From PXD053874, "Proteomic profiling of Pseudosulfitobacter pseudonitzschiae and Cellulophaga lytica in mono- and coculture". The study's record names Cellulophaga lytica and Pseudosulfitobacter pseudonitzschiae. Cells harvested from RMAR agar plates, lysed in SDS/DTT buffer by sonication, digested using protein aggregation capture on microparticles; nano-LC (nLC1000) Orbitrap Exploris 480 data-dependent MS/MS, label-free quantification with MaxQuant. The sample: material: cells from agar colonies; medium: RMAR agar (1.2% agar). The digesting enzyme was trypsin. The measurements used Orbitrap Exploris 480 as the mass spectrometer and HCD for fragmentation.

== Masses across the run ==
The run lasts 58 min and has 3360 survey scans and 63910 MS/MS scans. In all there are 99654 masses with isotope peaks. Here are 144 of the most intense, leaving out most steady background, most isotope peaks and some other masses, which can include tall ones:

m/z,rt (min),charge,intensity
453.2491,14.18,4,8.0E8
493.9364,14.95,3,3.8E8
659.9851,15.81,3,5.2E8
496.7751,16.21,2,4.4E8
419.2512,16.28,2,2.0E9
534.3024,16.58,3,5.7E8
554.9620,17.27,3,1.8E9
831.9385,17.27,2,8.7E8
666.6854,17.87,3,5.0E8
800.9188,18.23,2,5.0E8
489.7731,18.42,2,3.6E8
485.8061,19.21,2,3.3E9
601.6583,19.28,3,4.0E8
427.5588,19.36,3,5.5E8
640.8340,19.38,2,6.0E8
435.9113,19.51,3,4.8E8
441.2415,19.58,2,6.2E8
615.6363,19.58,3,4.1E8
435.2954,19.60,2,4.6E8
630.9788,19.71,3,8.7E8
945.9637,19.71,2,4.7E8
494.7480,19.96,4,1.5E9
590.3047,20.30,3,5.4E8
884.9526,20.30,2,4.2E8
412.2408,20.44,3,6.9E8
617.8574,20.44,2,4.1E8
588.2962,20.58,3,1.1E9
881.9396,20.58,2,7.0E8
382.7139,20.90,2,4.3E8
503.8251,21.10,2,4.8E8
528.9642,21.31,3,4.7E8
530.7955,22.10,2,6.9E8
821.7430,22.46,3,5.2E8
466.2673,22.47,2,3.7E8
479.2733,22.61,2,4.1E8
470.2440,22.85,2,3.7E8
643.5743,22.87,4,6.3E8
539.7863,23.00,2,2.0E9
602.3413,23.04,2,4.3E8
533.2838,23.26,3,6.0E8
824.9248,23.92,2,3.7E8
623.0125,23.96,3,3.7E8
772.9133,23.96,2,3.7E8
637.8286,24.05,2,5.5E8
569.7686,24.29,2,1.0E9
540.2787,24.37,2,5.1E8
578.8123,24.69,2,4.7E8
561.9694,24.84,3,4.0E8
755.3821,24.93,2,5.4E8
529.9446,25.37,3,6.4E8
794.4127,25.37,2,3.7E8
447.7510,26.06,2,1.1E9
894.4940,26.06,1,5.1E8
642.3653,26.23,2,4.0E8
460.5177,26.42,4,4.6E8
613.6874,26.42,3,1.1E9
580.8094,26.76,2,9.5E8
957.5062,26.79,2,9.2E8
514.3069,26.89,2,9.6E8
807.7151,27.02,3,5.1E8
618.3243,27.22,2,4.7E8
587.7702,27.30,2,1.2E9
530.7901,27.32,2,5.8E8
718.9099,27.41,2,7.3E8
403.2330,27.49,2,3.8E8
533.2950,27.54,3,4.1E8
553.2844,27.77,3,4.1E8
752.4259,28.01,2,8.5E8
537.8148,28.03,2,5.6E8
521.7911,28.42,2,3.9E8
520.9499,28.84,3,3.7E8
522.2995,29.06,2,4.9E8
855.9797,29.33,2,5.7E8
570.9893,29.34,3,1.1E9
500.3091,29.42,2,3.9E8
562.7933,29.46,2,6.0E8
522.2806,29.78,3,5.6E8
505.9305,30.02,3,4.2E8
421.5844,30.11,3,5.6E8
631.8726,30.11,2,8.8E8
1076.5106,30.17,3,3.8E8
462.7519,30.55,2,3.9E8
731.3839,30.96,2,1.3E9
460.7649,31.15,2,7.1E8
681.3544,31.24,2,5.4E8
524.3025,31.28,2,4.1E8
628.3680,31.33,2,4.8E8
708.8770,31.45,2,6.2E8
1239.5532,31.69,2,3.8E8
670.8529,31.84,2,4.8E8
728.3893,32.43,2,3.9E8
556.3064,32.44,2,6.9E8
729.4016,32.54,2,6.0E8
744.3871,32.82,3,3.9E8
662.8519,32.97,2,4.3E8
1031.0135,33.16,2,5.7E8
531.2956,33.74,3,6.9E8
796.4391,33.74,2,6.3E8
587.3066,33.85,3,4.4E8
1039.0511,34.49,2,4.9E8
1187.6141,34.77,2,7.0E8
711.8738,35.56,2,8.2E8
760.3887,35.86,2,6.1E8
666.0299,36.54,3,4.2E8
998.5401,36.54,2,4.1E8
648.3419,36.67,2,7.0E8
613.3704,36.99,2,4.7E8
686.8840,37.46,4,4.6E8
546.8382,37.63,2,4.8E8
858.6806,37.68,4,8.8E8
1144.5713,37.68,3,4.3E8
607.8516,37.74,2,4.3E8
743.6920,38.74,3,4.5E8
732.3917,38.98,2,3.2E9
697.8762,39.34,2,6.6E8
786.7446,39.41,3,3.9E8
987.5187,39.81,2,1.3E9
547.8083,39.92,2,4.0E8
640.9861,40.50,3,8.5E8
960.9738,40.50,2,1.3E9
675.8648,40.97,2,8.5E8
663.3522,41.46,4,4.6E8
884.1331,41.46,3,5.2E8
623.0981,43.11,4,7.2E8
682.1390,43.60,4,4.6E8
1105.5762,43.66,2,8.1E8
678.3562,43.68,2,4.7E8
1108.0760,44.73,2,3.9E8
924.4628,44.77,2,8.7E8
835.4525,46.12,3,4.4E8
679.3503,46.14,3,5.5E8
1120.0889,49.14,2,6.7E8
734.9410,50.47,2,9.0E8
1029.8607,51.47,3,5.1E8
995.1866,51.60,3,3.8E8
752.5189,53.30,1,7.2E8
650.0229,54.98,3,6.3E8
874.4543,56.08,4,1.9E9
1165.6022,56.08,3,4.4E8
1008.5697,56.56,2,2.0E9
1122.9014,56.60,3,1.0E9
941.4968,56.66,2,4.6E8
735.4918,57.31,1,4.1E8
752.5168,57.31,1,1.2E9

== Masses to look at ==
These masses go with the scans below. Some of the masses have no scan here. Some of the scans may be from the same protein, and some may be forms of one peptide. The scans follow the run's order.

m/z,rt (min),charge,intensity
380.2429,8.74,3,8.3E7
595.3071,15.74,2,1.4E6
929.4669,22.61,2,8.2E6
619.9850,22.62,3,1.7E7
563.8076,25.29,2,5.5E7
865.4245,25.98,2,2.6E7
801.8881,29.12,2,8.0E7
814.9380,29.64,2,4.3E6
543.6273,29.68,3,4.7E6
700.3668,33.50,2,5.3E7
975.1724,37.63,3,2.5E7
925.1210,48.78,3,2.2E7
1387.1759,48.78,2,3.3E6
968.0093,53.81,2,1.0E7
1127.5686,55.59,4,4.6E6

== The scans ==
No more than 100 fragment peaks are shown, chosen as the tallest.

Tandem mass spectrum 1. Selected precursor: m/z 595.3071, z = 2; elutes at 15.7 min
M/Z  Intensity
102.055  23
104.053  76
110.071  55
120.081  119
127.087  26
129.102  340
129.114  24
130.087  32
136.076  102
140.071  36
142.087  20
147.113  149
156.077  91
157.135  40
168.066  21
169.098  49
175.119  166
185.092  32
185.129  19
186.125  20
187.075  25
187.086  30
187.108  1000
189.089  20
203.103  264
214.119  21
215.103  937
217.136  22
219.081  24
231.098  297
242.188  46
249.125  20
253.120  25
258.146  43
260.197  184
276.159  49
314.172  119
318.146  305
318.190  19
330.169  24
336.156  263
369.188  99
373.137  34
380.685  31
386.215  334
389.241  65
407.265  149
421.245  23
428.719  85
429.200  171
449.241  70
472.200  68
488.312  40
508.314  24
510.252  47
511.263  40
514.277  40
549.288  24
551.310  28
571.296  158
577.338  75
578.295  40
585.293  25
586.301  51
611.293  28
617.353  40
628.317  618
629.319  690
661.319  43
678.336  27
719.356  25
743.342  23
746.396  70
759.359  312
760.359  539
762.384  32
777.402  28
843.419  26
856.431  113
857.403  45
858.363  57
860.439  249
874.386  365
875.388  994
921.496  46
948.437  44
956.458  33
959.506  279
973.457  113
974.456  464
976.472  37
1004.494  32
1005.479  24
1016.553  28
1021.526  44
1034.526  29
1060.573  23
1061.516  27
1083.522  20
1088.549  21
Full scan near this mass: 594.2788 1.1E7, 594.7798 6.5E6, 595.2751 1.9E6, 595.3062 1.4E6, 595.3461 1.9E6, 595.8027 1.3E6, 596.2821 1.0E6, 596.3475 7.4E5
Matched peaks:
mz,ion
102.055,imm E
129.102,y1-H2O+
130.087,y1-NH3+
147.113,y1+
203.103,a2+
231.098,b2+
258.146,y2-H2O+
276.159,y2+
330.169,b3+
389.241,y3+
488.312,y4+
586.301,precursor-H2O++
617.353,y5+
746.396,y6+
843.419,y7-NH3+
860.439,y7+
959.506,y8+
1088.549,y9+
Best match: TEVNEEVIEK (90%)
Likely interfering peptide: DVVDMGGQPNR/2 at m/z 594.28, with y1+ 175.119, b2+ 215.103, b3+ 314.172, y3+ 386.215, b4+ 429.200, y4+ 514.277, y5+ 571.296, y6+ 628.317, y7+ 759.359, y8+ 874.386, y9+ 973.457

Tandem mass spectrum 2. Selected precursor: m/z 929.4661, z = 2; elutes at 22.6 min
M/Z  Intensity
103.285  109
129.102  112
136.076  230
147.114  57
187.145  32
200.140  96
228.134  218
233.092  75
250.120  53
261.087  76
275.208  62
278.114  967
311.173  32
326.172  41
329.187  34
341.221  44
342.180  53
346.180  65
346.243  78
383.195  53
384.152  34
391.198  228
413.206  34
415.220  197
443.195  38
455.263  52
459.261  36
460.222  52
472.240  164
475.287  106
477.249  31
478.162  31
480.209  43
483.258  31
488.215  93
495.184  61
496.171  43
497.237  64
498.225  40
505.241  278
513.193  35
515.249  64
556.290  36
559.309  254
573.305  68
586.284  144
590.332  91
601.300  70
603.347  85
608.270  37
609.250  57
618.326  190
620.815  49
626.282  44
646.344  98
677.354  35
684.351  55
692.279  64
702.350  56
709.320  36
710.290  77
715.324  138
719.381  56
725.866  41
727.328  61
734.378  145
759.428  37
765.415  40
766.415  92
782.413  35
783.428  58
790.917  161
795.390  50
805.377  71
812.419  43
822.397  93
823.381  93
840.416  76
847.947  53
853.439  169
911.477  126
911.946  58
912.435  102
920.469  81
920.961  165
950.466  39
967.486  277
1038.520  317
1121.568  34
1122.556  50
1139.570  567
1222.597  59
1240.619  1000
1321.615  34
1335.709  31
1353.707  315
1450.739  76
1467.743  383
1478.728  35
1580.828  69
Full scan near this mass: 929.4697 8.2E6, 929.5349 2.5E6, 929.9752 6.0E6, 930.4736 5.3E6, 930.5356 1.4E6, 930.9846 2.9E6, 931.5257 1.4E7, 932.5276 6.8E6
Matched peaks:
mz,ion
129.102,y1-H2O+
136.076,imm Y
147.114,y1+
200.140,internal-AK
228.134,internal-NI
250.120,a2+
261.087,b2-NH3+
275.208,y2+
278.114,b2+
341.221,internal-INL
342.180,internal-NIN
346.243,y3+
391.198,b3+
455.263,internal-NINL
475.287,y4+
477.249,a4+
488.215,b4-NH3+
505.241,b4+
590.332,a5+
601.300,b5-NH3+
603.347,y5+
618.326,b5+
620.815,y11++
677.354,y12++
702.350,b6-NH3+
719.381,b6+
725.866,y13-NH3++
734.378,y13++
766.415,y6+
782.413,y14-NH3++
790.917,y14++
847.947,y15++
853.439,y7+
920.469,precursor-H2O++
920.961,precursor-NH3++
950.466,y8-NH3+
967.486,y8+
1038.520,y9+
1121.568,y10-H2O+
1122.556,y10-NH3+
1139.570,y10+
1222.597,y11-H2O+
1240.619,y11+
1353.707,y12+
1467.743,y13+
1580.828,y14+
Best match: YNINLTTANSYQEAKK (90%)

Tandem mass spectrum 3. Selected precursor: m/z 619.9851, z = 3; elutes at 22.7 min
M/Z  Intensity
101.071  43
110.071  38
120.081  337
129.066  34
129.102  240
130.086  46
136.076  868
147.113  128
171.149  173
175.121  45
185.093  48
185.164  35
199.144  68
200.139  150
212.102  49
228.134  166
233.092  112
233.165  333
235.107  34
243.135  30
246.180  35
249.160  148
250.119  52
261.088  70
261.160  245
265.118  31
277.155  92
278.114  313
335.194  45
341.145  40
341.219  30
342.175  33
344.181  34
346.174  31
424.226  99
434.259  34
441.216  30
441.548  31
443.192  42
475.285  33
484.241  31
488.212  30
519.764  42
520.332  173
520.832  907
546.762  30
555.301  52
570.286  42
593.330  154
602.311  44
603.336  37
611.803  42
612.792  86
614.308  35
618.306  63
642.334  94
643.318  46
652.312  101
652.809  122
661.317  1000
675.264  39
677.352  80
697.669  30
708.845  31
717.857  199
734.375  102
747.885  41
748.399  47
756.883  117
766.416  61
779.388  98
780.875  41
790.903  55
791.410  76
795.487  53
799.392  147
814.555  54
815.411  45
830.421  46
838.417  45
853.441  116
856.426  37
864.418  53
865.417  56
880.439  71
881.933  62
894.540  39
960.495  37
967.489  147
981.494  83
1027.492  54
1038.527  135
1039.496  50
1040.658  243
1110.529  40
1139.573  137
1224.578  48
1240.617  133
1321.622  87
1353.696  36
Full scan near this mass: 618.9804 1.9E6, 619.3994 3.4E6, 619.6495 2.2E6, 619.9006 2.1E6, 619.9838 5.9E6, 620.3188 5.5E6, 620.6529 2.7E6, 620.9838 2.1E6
The same neutral mass as scan 2, at another charge and at about the same time. Shared peaks include that scan's y8+, y9+, y10+, y11+, y12+, y12++, y13++ and y14++.
Matched peaks:
mz,ion
101.071,imm Q
129.102,y1-H2O+
130.086,y1-NH3+
136.076,imm Y
147.113,y1+
250.119,a2+
261.088,b2-NH3+
278.114,b2+
341.219,internal-INL
342.175,internal-NIN
475.285,y4+
484.241,y8++
488.212,b4-NH3+
519.764,y9++
570.286,y10++
603.336,y5+
611.803,y11-H2O++
614.308,precursor-NH3+++
677.352,y12++
734.375,y13++
748.399,y6-H2O+
766.416,y6+
790.903,y14++
791.410,y14++ isotope
853.441,y7+
856.426,b15++
967.489,y8+
1038.527,y9+
1139.573,y10+
1240.617,y11+
1353.696,y12+
Best match: YNINLTTANSYQEAKK (99%)

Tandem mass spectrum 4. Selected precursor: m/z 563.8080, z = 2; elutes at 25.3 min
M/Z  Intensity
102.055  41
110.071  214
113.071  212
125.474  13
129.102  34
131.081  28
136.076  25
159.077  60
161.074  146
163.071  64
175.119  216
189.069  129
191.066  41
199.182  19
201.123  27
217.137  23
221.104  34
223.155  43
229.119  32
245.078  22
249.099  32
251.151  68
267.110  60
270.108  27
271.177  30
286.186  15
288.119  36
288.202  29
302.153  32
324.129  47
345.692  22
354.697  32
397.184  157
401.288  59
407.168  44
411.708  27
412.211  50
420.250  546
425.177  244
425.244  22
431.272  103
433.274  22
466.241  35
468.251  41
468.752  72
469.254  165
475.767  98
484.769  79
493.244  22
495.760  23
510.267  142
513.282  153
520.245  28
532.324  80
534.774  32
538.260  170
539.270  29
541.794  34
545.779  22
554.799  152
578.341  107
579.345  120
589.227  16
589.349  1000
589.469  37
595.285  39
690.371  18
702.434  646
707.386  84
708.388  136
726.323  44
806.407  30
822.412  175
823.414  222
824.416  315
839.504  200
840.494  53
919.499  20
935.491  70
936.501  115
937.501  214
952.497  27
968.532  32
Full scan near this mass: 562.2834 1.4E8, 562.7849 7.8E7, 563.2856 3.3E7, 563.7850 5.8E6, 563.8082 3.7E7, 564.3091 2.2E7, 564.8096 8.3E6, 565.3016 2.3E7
Matched peaks:
mz,ion
102.055,imm E
110.071,imm H
131.081,a2+
159.077,b2+
175.119,y1+
223.155,internal-HL-CO
249.099,internal-EH-H2O
251.151,internal-HL
267.110,internal-EH
270.108,b3-H2O+
271.177,y2-NH3+
288.119,b3+
288.202,y2+
324.129,internal-GEH
397.184,a4+
401.288,y3+
407.168,b4-H2O+
420.250,y7++
425.177,b4+
475.767,y8-H2O++
484.769,y8++
510.267,a5+
513.282,y9++
520.245,b5-H2O+
532.324,y4+
538.260,b5+
554.799,precursor-H2O++
589.349,y5+
595.285,b6+
702.434,y6+
726.323,b7+
952.497,b9+
968.532,y8+
Best match: TGEHLGMLLR (99%)
Likely interfering peptide: GMLDEFGAKR/2 at m/z 562.28, with b2+ 189.069, b3+ 302.153, y4+ 431.272, y5+ 578.341, y6+ 707.386, y7+ 822.412, y8+ 935.491

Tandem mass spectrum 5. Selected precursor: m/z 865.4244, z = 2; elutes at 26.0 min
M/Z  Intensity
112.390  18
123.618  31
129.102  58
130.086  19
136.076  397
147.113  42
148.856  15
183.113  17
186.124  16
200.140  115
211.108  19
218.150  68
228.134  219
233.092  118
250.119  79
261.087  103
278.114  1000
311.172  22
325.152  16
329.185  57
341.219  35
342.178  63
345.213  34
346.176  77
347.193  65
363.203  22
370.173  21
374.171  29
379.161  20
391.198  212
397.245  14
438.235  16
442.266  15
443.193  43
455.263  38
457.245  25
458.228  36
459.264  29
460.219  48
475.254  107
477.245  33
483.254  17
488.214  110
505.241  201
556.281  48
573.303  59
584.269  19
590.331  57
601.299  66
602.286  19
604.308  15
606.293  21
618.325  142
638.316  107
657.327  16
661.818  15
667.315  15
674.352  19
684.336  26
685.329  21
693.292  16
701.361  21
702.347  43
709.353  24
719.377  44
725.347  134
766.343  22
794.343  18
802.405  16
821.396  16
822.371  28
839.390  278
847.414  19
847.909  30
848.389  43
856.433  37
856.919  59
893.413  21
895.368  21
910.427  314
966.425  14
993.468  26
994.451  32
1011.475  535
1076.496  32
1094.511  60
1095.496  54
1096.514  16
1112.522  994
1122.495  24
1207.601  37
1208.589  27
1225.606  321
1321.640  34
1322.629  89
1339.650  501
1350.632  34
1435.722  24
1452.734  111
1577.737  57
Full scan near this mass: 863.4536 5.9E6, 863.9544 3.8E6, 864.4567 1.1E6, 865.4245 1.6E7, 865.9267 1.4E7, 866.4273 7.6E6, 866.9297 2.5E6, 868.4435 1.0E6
Compared with scan 2, the neutral mass is about 128.08 Da lighter. The peaks in common include scan 2's b2+, b3+, b4+, b5+, b6+ and y1+. Shifted by that mass: scan 2's y5+ to 475.254 (y4+ here), y6+ to 638.316 (y5+ here), y7+ to 725.347 (y6+ here), y8+ to 839.390 (y7+ here), y9+ to 910.427 (y8+ here).
Matched peaks:
mz,ion
129.102,y1-H2O+
130.086,y1-NH3+
136.076,imm Y
147.113,y1+
200.140,y2-H2O+
218.150,y2+
228.134,internal-NI
250.119,a2+
261.087,b2-NH3+
278.114,b2+
329.185,y3-H2O+
341.219,internal-INL
342.178,internal-NIN
347.193,y3+
363.203,a3+
374.171,b3-NH3+
379.161,internal-SYQ
391.198,b3+
442.266,internal-INLT
455.263,internal-NINL
457.245,y4-H2O+
458.228,y4-NH3+
475.254,y4+
477.245,a4+
488.214,b4-NH3+
505.241,b4+
590.331,a5+
601.299,b5-NH3+
604.308,y11-H2O++
618.325,b5+
638.316,y5+
661.818,y12-NH3++
701.361,b6-H2O+
702.347,b6-NH3+
719.377,b6+
725.347,y6+
802.405,b7-H2O+
822.371,y7-NH3+
839.390,y7+
910.427,y8+
993.468,y9-H2O+
994.451,y9-NH3+
1011.475,y9+
1094.511,y10-H2O+
1095.496,y10-NH3+
1112.522,y10+
1207.601,y11-H2O+
1208.589,y11-NH3+
1225.606,y11+
1321.640,y12-H2O+
1322.629,y12-NH3+
1339.650,y12+
1452.734,y13+
Best match: YNINLTTANSYQEAK (99%)

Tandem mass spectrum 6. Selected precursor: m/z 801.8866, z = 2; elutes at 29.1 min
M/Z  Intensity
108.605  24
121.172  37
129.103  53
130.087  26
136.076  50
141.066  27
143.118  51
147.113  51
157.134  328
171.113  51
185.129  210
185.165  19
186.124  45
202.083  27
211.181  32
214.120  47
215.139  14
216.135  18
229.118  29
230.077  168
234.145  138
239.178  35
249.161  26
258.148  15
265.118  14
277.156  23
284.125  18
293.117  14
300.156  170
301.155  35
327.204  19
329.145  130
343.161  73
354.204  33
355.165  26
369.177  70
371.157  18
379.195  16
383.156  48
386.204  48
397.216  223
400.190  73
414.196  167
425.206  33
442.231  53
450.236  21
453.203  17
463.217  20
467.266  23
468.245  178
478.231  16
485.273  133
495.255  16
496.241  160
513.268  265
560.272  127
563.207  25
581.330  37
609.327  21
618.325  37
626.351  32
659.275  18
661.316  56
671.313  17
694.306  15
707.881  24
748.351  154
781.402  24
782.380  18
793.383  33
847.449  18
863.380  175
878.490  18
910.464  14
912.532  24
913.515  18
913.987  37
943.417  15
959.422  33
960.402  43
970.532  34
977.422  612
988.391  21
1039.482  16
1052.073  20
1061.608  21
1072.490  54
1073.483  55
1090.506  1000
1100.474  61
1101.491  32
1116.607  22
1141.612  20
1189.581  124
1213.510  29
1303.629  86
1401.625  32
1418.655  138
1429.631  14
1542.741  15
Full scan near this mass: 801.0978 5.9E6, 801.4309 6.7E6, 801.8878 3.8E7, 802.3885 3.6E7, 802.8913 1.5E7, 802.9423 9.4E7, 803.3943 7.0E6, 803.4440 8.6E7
Matched peaks:
mz,ion
129.103,y1-H2O+
130.087,y1-NH3+
136.076,imm Y
147.113,y1+
157.134,a2+
185.129,b2+
186.124,internal-NV-CO
202.083,internal-DN-CO
214.120,internal-NV
216.135,y2-H2O+
229.118,internal-LD
230.077,internal-DN
234.145,y2+
265.118,internal-TY
300.156,b3+
327.204,internal-NVL
329.145,internal-DNV
343.161,internal-LDN
379.195,y3-H2O+
386.204,a4+
414.196,b4+
442.231,internal-LDNV
485.273,a5+
495.255,b5-H2O+
496.241,b5-NH3+
513.268,b5+
560.272,y4+
609.327,b6-NH3+
626.351,b6+
661.316,y5+
748.351,y6+
863.380,y7+
960.402,y8-NH3+
977.422,y8+
1072.490,y9-H2O+
1073.483,y9-NH3+
1090.506,y9+
1189.581,y10+
1303.629,y11+
1401.625,y12-NH3+
1418.655,y12+
Best match: ALDNVLNDSTYYSK (99%)

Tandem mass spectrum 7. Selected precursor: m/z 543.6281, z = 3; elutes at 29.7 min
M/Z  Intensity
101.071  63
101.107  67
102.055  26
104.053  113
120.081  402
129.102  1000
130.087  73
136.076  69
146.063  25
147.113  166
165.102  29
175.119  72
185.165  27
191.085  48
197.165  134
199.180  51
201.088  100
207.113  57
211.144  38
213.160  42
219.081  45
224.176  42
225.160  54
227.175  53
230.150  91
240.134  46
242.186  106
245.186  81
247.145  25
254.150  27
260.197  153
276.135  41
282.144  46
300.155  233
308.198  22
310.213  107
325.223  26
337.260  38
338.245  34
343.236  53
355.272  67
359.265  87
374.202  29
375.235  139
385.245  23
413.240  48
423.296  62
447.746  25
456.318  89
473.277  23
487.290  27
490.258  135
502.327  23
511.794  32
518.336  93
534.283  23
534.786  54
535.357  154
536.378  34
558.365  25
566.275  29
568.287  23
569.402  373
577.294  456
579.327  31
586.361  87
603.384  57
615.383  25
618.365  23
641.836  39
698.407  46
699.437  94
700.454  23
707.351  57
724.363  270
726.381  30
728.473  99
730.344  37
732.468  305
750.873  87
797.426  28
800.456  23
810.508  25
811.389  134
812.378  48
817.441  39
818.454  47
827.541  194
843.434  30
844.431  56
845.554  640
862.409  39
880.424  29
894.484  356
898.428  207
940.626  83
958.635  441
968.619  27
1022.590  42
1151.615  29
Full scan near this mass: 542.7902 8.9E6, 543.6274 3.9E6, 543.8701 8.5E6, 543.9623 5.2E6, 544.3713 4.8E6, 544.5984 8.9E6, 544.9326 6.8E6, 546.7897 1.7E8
Matched peaks:
mz,ion
101.071,imm Q
101.107,imm K
120.081,imm F
175.119,y1+
230.150,b2+
325.223,b3-H2O+
343.236,b3+
375.235,y3+
456.318,b4+
490.258,y4+
577.294,y5+
586.361,b5-NH3+
603.384,b5+
724.363,y6+
811.389,y7+
880.424,y8-H2O+
898.428,y8+
Best match: TKIIFQSSFSDSLR (99%)
Likely interfering peptide: KLLYPIVLK/2 at m/z 543.87, with y1+ 147.113, b2+ 242.186, y2+ 260.197, b3+ 355.272, y3+ 359.265, b4+ 518.336, y5+ 569.402, b5+ 615.383, b6+ 728.473, y6+ 732.468, b7+ 827.541, y7+ 845.554, b8+ 940.626, y8+ 958.635

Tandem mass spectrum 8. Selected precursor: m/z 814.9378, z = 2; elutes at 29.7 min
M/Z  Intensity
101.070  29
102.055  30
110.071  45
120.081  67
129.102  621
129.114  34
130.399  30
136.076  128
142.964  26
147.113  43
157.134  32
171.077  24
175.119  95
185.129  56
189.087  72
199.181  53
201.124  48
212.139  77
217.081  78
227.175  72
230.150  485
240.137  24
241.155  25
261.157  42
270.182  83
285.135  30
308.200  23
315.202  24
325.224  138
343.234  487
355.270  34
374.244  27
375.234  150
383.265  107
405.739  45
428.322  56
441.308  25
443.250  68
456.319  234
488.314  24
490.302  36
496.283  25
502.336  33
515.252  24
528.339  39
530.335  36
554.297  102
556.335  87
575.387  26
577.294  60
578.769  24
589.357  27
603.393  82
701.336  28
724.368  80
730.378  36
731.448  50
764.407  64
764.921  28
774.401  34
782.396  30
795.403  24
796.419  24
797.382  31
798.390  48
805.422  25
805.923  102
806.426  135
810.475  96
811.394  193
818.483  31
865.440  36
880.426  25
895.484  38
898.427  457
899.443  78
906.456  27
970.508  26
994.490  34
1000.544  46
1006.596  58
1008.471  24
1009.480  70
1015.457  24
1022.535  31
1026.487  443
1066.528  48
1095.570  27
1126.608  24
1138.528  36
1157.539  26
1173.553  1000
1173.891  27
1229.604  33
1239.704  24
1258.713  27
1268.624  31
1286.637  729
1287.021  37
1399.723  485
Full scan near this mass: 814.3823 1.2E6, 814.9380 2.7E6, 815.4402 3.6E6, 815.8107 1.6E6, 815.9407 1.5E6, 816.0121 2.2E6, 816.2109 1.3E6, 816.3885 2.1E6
The same neutral mass as scan 7, in a different charge state and at about the same time. Recurring here: that scan's b4+, b5+, y1+, y3+, y5+, y6+, y7+ and y8+.
Matched peaks:
mz,ion
101.070,imm Q
120.081,imm F
129.114,imm R
175.119,y1+
199.181,internal-II-CO
201.124,internal-SL
212.139,b2-H2O+
227.175,internal-II
230.150,b2+
325.224,b3-H2O+
343.234,b3+
355.270,internal-KII
374.244,internal-IIF
375.234,y3+
428.322,a4+
456.319,b4+
502.336,internal-KIIF
577.294,y5+
578.769,y10-NH3++
603.393,b5+
724.368,y6+
731.448,b6+
764.407,y13++
805.923,precursor-H2O++
806.426,precursor-NH3++
811.394,y7+
818.483,b7+
880.426,y8-H2O+
898.427,y8+
1008.471,y9-H2O+
1026.487,y9+
1173.553,y10+
1268.624,y11-H2O+
1286.637,y11+
1399.723,y12+
Best match: TKIIFQSSFSDSLR (99%)

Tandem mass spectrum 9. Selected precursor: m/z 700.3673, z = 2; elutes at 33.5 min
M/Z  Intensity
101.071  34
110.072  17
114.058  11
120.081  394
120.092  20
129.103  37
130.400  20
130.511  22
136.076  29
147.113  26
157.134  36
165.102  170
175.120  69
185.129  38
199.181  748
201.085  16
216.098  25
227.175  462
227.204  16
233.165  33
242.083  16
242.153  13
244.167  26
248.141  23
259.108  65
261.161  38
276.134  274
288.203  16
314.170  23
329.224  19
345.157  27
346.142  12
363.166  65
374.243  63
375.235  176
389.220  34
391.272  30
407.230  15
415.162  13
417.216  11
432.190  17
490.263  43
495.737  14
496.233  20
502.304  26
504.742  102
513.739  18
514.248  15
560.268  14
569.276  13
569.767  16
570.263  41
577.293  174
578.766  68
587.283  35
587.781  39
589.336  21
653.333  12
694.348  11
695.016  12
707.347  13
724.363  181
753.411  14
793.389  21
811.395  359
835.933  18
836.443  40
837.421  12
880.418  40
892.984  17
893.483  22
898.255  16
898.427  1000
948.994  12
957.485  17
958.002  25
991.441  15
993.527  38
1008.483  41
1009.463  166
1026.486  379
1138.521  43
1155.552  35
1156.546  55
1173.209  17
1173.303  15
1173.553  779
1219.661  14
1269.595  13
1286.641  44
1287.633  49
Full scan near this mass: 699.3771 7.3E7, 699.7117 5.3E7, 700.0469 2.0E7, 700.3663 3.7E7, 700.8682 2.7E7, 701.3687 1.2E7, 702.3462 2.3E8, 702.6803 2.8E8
Relative to scan 8, this peptide measures about 229.14 Da lighter. Recurring here: that scan's y3+, y5+, y6+, y7+, y8+, y9+, y10+ and y11+. Shifted by that mass: that scan's b4+ to 227.175 (b2+ here), b5+ to 374.243 (b3+ here), b6+ to 502.304 (b4+ here), b7+ to 589.336 (b5+ here).
Matched peaks:
mz,ion
101.071,imm Q
120.081,imm F
175.120,y1+
199.181,a2+
216.098,internal-QS
227.175,b2+
233.165,internal-IF-CO
248.141,internal-FQ-CO
261.161,internal-IF
276.134,internal-FQ
288.203,y2+
345.157,internal-FQS-H2O
363.166,internal-FQS
374.243,b3+
375.235,y3+
389.220,internal-IFQ
490.263,y4+
502.304,b4+
504.742,y9-H2O++
560.268,y5-NH3+
577.293,y5+
578.766,y10-NH3++
587.283,y10++
587.781,y10++ isotope
589.336,b5+
724.363,y6+
793.389,y7-H2O+
811.395,y7+
880.418,y8-H2O+
898.427,y8+
1009.463,y9-NH3+
1026.486,y9+
1155.552,y10-H2O+
1173.553,y10+
1286.641,y11+
1287.633,y11+ isotope
Best match: IIFQSSFSDSLR (99%)

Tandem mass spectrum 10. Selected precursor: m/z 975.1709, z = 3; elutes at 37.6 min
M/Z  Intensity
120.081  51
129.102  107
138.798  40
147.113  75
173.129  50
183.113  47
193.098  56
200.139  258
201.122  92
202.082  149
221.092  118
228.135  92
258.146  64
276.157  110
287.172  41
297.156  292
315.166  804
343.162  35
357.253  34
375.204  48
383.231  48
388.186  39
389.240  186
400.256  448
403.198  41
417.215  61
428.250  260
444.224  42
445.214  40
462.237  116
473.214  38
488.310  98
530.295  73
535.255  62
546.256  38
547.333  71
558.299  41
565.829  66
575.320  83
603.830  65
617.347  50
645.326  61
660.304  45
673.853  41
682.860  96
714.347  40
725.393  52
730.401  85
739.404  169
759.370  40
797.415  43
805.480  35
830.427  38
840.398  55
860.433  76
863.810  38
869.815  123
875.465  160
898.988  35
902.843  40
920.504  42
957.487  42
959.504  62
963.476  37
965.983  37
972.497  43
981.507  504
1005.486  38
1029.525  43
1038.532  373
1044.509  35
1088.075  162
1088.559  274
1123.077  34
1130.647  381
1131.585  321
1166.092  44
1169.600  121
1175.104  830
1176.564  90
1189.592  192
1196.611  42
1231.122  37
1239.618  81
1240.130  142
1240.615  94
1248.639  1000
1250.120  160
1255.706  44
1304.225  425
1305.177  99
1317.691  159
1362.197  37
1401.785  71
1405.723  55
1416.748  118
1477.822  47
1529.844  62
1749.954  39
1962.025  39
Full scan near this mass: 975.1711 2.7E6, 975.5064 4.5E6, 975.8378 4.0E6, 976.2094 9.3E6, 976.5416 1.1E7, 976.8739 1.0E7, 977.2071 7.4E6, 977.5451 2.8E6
Compared with scan 1, the neutral mass is about 1733.89 Da heavier. Shared peaks include scan 1's y1+, y2+, y3+, y4+, y5+, y7+, y8+ and y9+.
Matched peaks:
mz,ion
120.081,imm F
129.102,y1-H2O+
147.113,y1+
173.129,a2+
183.113,b2-H2O+
193.098,internal-GY-CO
200.139,internal-NI-CO
201.122,b2+
202.082,internal-SN
221.092,internal-GY
228.135,internal-NI
258.146,y2-H2O+
276.157,y2+
287.172,a3+
297.156,b3-H2O+
315.166,b3+
343.162,internal-EVN
375.204,internal-NIF
388.186,internal-SSVN
389.240,y3+
400.256,a4+
428.250,b4+
462.237,internal-SNIF
488.310,y4+
546.256,internal-PDGYI
558.299,b5-NH3+
575.320,b5+
617.347,y5+
645.326,b6-NH3+
830.427,b8-H2O+
860.433,y7+
875.465,y15++
959.504,y8+
972.497,y17-H2O++
981.507,y17++
1029.525,y18-H2O++
1038.532,y18++
1088.075,y19++
1088.559,y9+
1123.077,y20-NH3++
1131.585,y20++
1166.092,y21-H2O++
1175.104,y21++
1189.592,y10+
1239.618,y22-H2O++
1240.130,y22-NH3++
1248.639,y22++
1305.177,y23++
1317.691,y11+
1362.197,y24++
1405.723,y25++
1416.748,y12+
1529.844,y13+
1749.954,y15+
1962.025,y17+
Best match: ISNIFSSVNPDGYIVKTEVNEEVIEK (99%)

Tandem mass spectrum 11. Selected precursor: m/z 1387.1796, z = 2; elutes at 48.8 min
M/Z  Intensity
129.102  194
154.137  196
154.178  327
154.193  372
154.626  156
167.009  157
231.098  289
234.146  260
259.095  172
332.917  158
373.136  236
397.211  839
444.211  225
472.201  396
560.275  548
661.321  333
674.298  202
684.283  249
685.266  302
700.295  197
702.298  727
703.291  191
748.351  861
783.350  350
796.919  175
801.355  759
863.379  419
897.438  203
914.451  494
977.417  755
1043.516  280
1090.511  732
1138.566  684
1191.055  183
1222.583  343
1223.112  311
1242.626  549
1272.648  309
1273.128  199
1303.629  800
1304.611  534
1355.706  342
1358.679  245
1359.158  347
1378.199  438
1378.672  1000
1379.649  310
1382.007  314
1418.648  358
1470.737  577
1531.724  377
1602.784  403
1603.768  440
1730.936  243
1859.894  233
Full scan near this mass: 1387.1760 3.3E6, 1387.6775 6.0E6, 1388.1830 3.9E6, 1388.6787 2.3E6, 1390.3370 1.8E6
Against scan 6, the neutral mass is about 1170.59 Da heavier. The peaks in common include scan 6's y4+, y5+, y6+, y7+, y8+, y9+, y11+ and y12+. Moved by the same mass: that scan's b2+ to 1355.706 (b12+ here), b3+ to 1470.737 (b13+ here).
Matched peaks:
mz,ion
129.102,y1-H2O+
231.098,b2+
234.146,y2+
259.095,internal-EE
373.136,internal-NEE
397.211,y3+
444.211,b4+
560.275,y4+
661.321,y5+
674.298,a6+
684.283,b6-H2O+
685.266,b6-NH3+
702.298,b6+
748.351,y6+
783.350,b7-H2O+
801.355,b7+
863.379,y7+
897.438,b8-NH3+
914.451,b8+
977.417,y8+
1090.511,y9+
1222.583,y21++
1242.626,b11+
1303.629,y11+
1355.706,b12+
1378.672,precursor-NH3++
1418.648,y12+
1470.737,b13+
1531.724,y13+
1602.784,y14+
1859.894,y16+
Best match: TEVNEEVIEKALDNVLNDSTYYSK (99%)

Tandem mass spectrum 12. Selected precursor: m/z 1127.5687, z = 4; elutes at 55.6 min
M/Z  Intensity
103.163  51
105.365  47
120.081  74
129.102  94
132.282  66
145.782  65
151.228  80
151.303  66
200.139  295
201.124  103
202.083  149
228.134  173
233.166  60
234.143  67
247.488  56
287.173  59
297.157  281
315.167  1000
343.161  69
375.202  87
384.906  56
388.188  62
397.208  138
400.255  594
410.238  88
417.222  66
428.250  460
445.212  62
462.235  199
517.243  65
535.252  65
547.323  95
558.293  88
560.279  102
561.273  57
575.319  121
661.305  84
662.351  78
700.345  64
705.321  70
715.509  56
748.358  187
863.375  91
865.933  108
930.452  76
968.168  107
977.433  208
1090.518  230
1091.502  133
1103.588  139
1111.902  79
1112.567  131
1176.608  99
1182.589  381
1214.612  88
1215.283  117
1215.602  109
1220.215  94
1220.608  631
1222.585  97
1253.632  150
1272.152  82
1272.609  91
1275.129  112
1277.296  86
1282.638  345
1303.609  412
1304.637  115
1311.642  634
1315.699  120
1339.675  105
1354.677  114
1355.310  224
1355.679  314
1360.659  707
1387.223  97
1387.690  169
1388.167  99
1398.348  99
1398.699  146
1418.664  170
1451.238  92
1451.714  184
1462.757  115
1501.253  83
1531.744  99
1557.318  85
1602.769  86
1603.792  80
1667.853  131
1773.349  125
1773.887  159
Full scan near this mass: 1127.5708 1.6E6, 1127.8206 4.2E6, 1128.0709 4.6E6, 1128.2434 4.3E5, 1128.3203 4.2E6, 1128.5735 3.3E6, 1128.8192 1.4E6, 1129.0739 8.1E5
Relative to scan 10, the neutral mass is about 1583.75 Da heavier. The peaks in common include that scan's b2+, b3+, b4+ and b5+. Moved by the same mass, divided by the ion's charge: scan 10's y17++ to 1773.349 (y31++ here).
Matched peaks:
mz,ion
120.081,imm F
129.102,y1-H2O+
200.139,internal-KA
201.124,b2+
202.083,internal-SN
228.134,internal-NI
234.143,y2+
287.173,a3+
297.157,b3-H2O+
315.167,b3+
343.161,internal-EVN
375.202,internal-NIF
397.208,y3+
400.255,a4+
410.238,b4-H2O+
428.250,b4+
462.235,internal-SNIF
547.323,a5+
558.293,b5-NH3+
560.279,y4+
575.319,b5+
662.351,b6+
748.358,y6+
863.375,y7+
865.933,y15++
930.452,y16++
977.433,y8+
1090.518,y9+
1111.902,y29+++
1182.589,y31+++
1220.608,y32+++
1222.585,y21++
1253.632,y33+++
1272.152,y22++
1282.638,y34+++
1303.609,y11+
1311.642,y35+++
1360.659,y36+++
1398.348,y37+++
1418.664,y12+
1451.238,y25++
1531.744,y13+
1557.318,y27++
1602.769,y14+
1773.349,y31++
Best match: ISNIFSSVNPDGYIVKTEVNEEVIEKALDNVLNDSTYYSK (99%)

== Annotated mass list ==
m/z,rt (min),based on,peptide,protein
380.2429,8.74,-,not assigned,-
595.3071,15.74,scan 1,TEVNEEVIEK,Response regulator receiver (F0R9Y0)
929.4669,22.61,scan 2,YNINLTTANSYQEAKK,Response regulator receiver (F0R9Y0)
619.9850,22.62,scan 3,YNINLTTANSYQEAKK,Response regulator receiver (F0R9Y0)
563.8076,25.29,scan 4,TGEHLGMLLR,Response regulator receiver (F0R9Y0)
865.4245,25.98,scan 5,YNINLTTANSYQEAK,Response regulator receiver (F0R9Y0)
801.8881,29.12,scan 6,ALDNVLNDSTYYSK,Response regulator receiver (F0R9Y0)
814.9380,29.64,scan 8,TKIIFQSSFSDSLR,Response regulator receiver (F0R9Y0)
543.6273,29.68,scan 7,TKIIFQSSFSDSLR,Response regulator receiver (F0R9Y0)
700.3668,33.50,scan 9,IIFQSSFSDSLR,Response regulator receiver (F0R9Y0)
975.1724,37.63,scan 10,ISNIFSSVNPDGYIVKTEVNEEVIEK,Response regulator receiver (F0R9Y0)
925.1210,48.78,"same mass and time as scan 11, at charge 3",TEVNEEVIEKALDNVLNDSTYYSK,Response regulator receiver (F0R9Y0)
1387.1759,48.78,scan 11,TEVNEEVIEKALDNVLNDSTYYSK,Response regulator receiver (F0R9Y0)
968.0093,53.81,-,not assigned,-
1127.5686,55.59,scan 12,ISNIFSSVNPDGYIVKTEVNEEVIEKALDNVLNDSTYYSK,Response regulator receiver (F0R9Y0)

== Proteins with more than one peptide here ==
- Scans 1, 2, 3, 4, 5, 6, 7, 8, 9, 10, 11 and 12: 10 peptides of Response regulator receiver (Celly_2658, F0R9Y0). These scans cover residues 31-46, 75-84 and 90-143 of its 221 residues.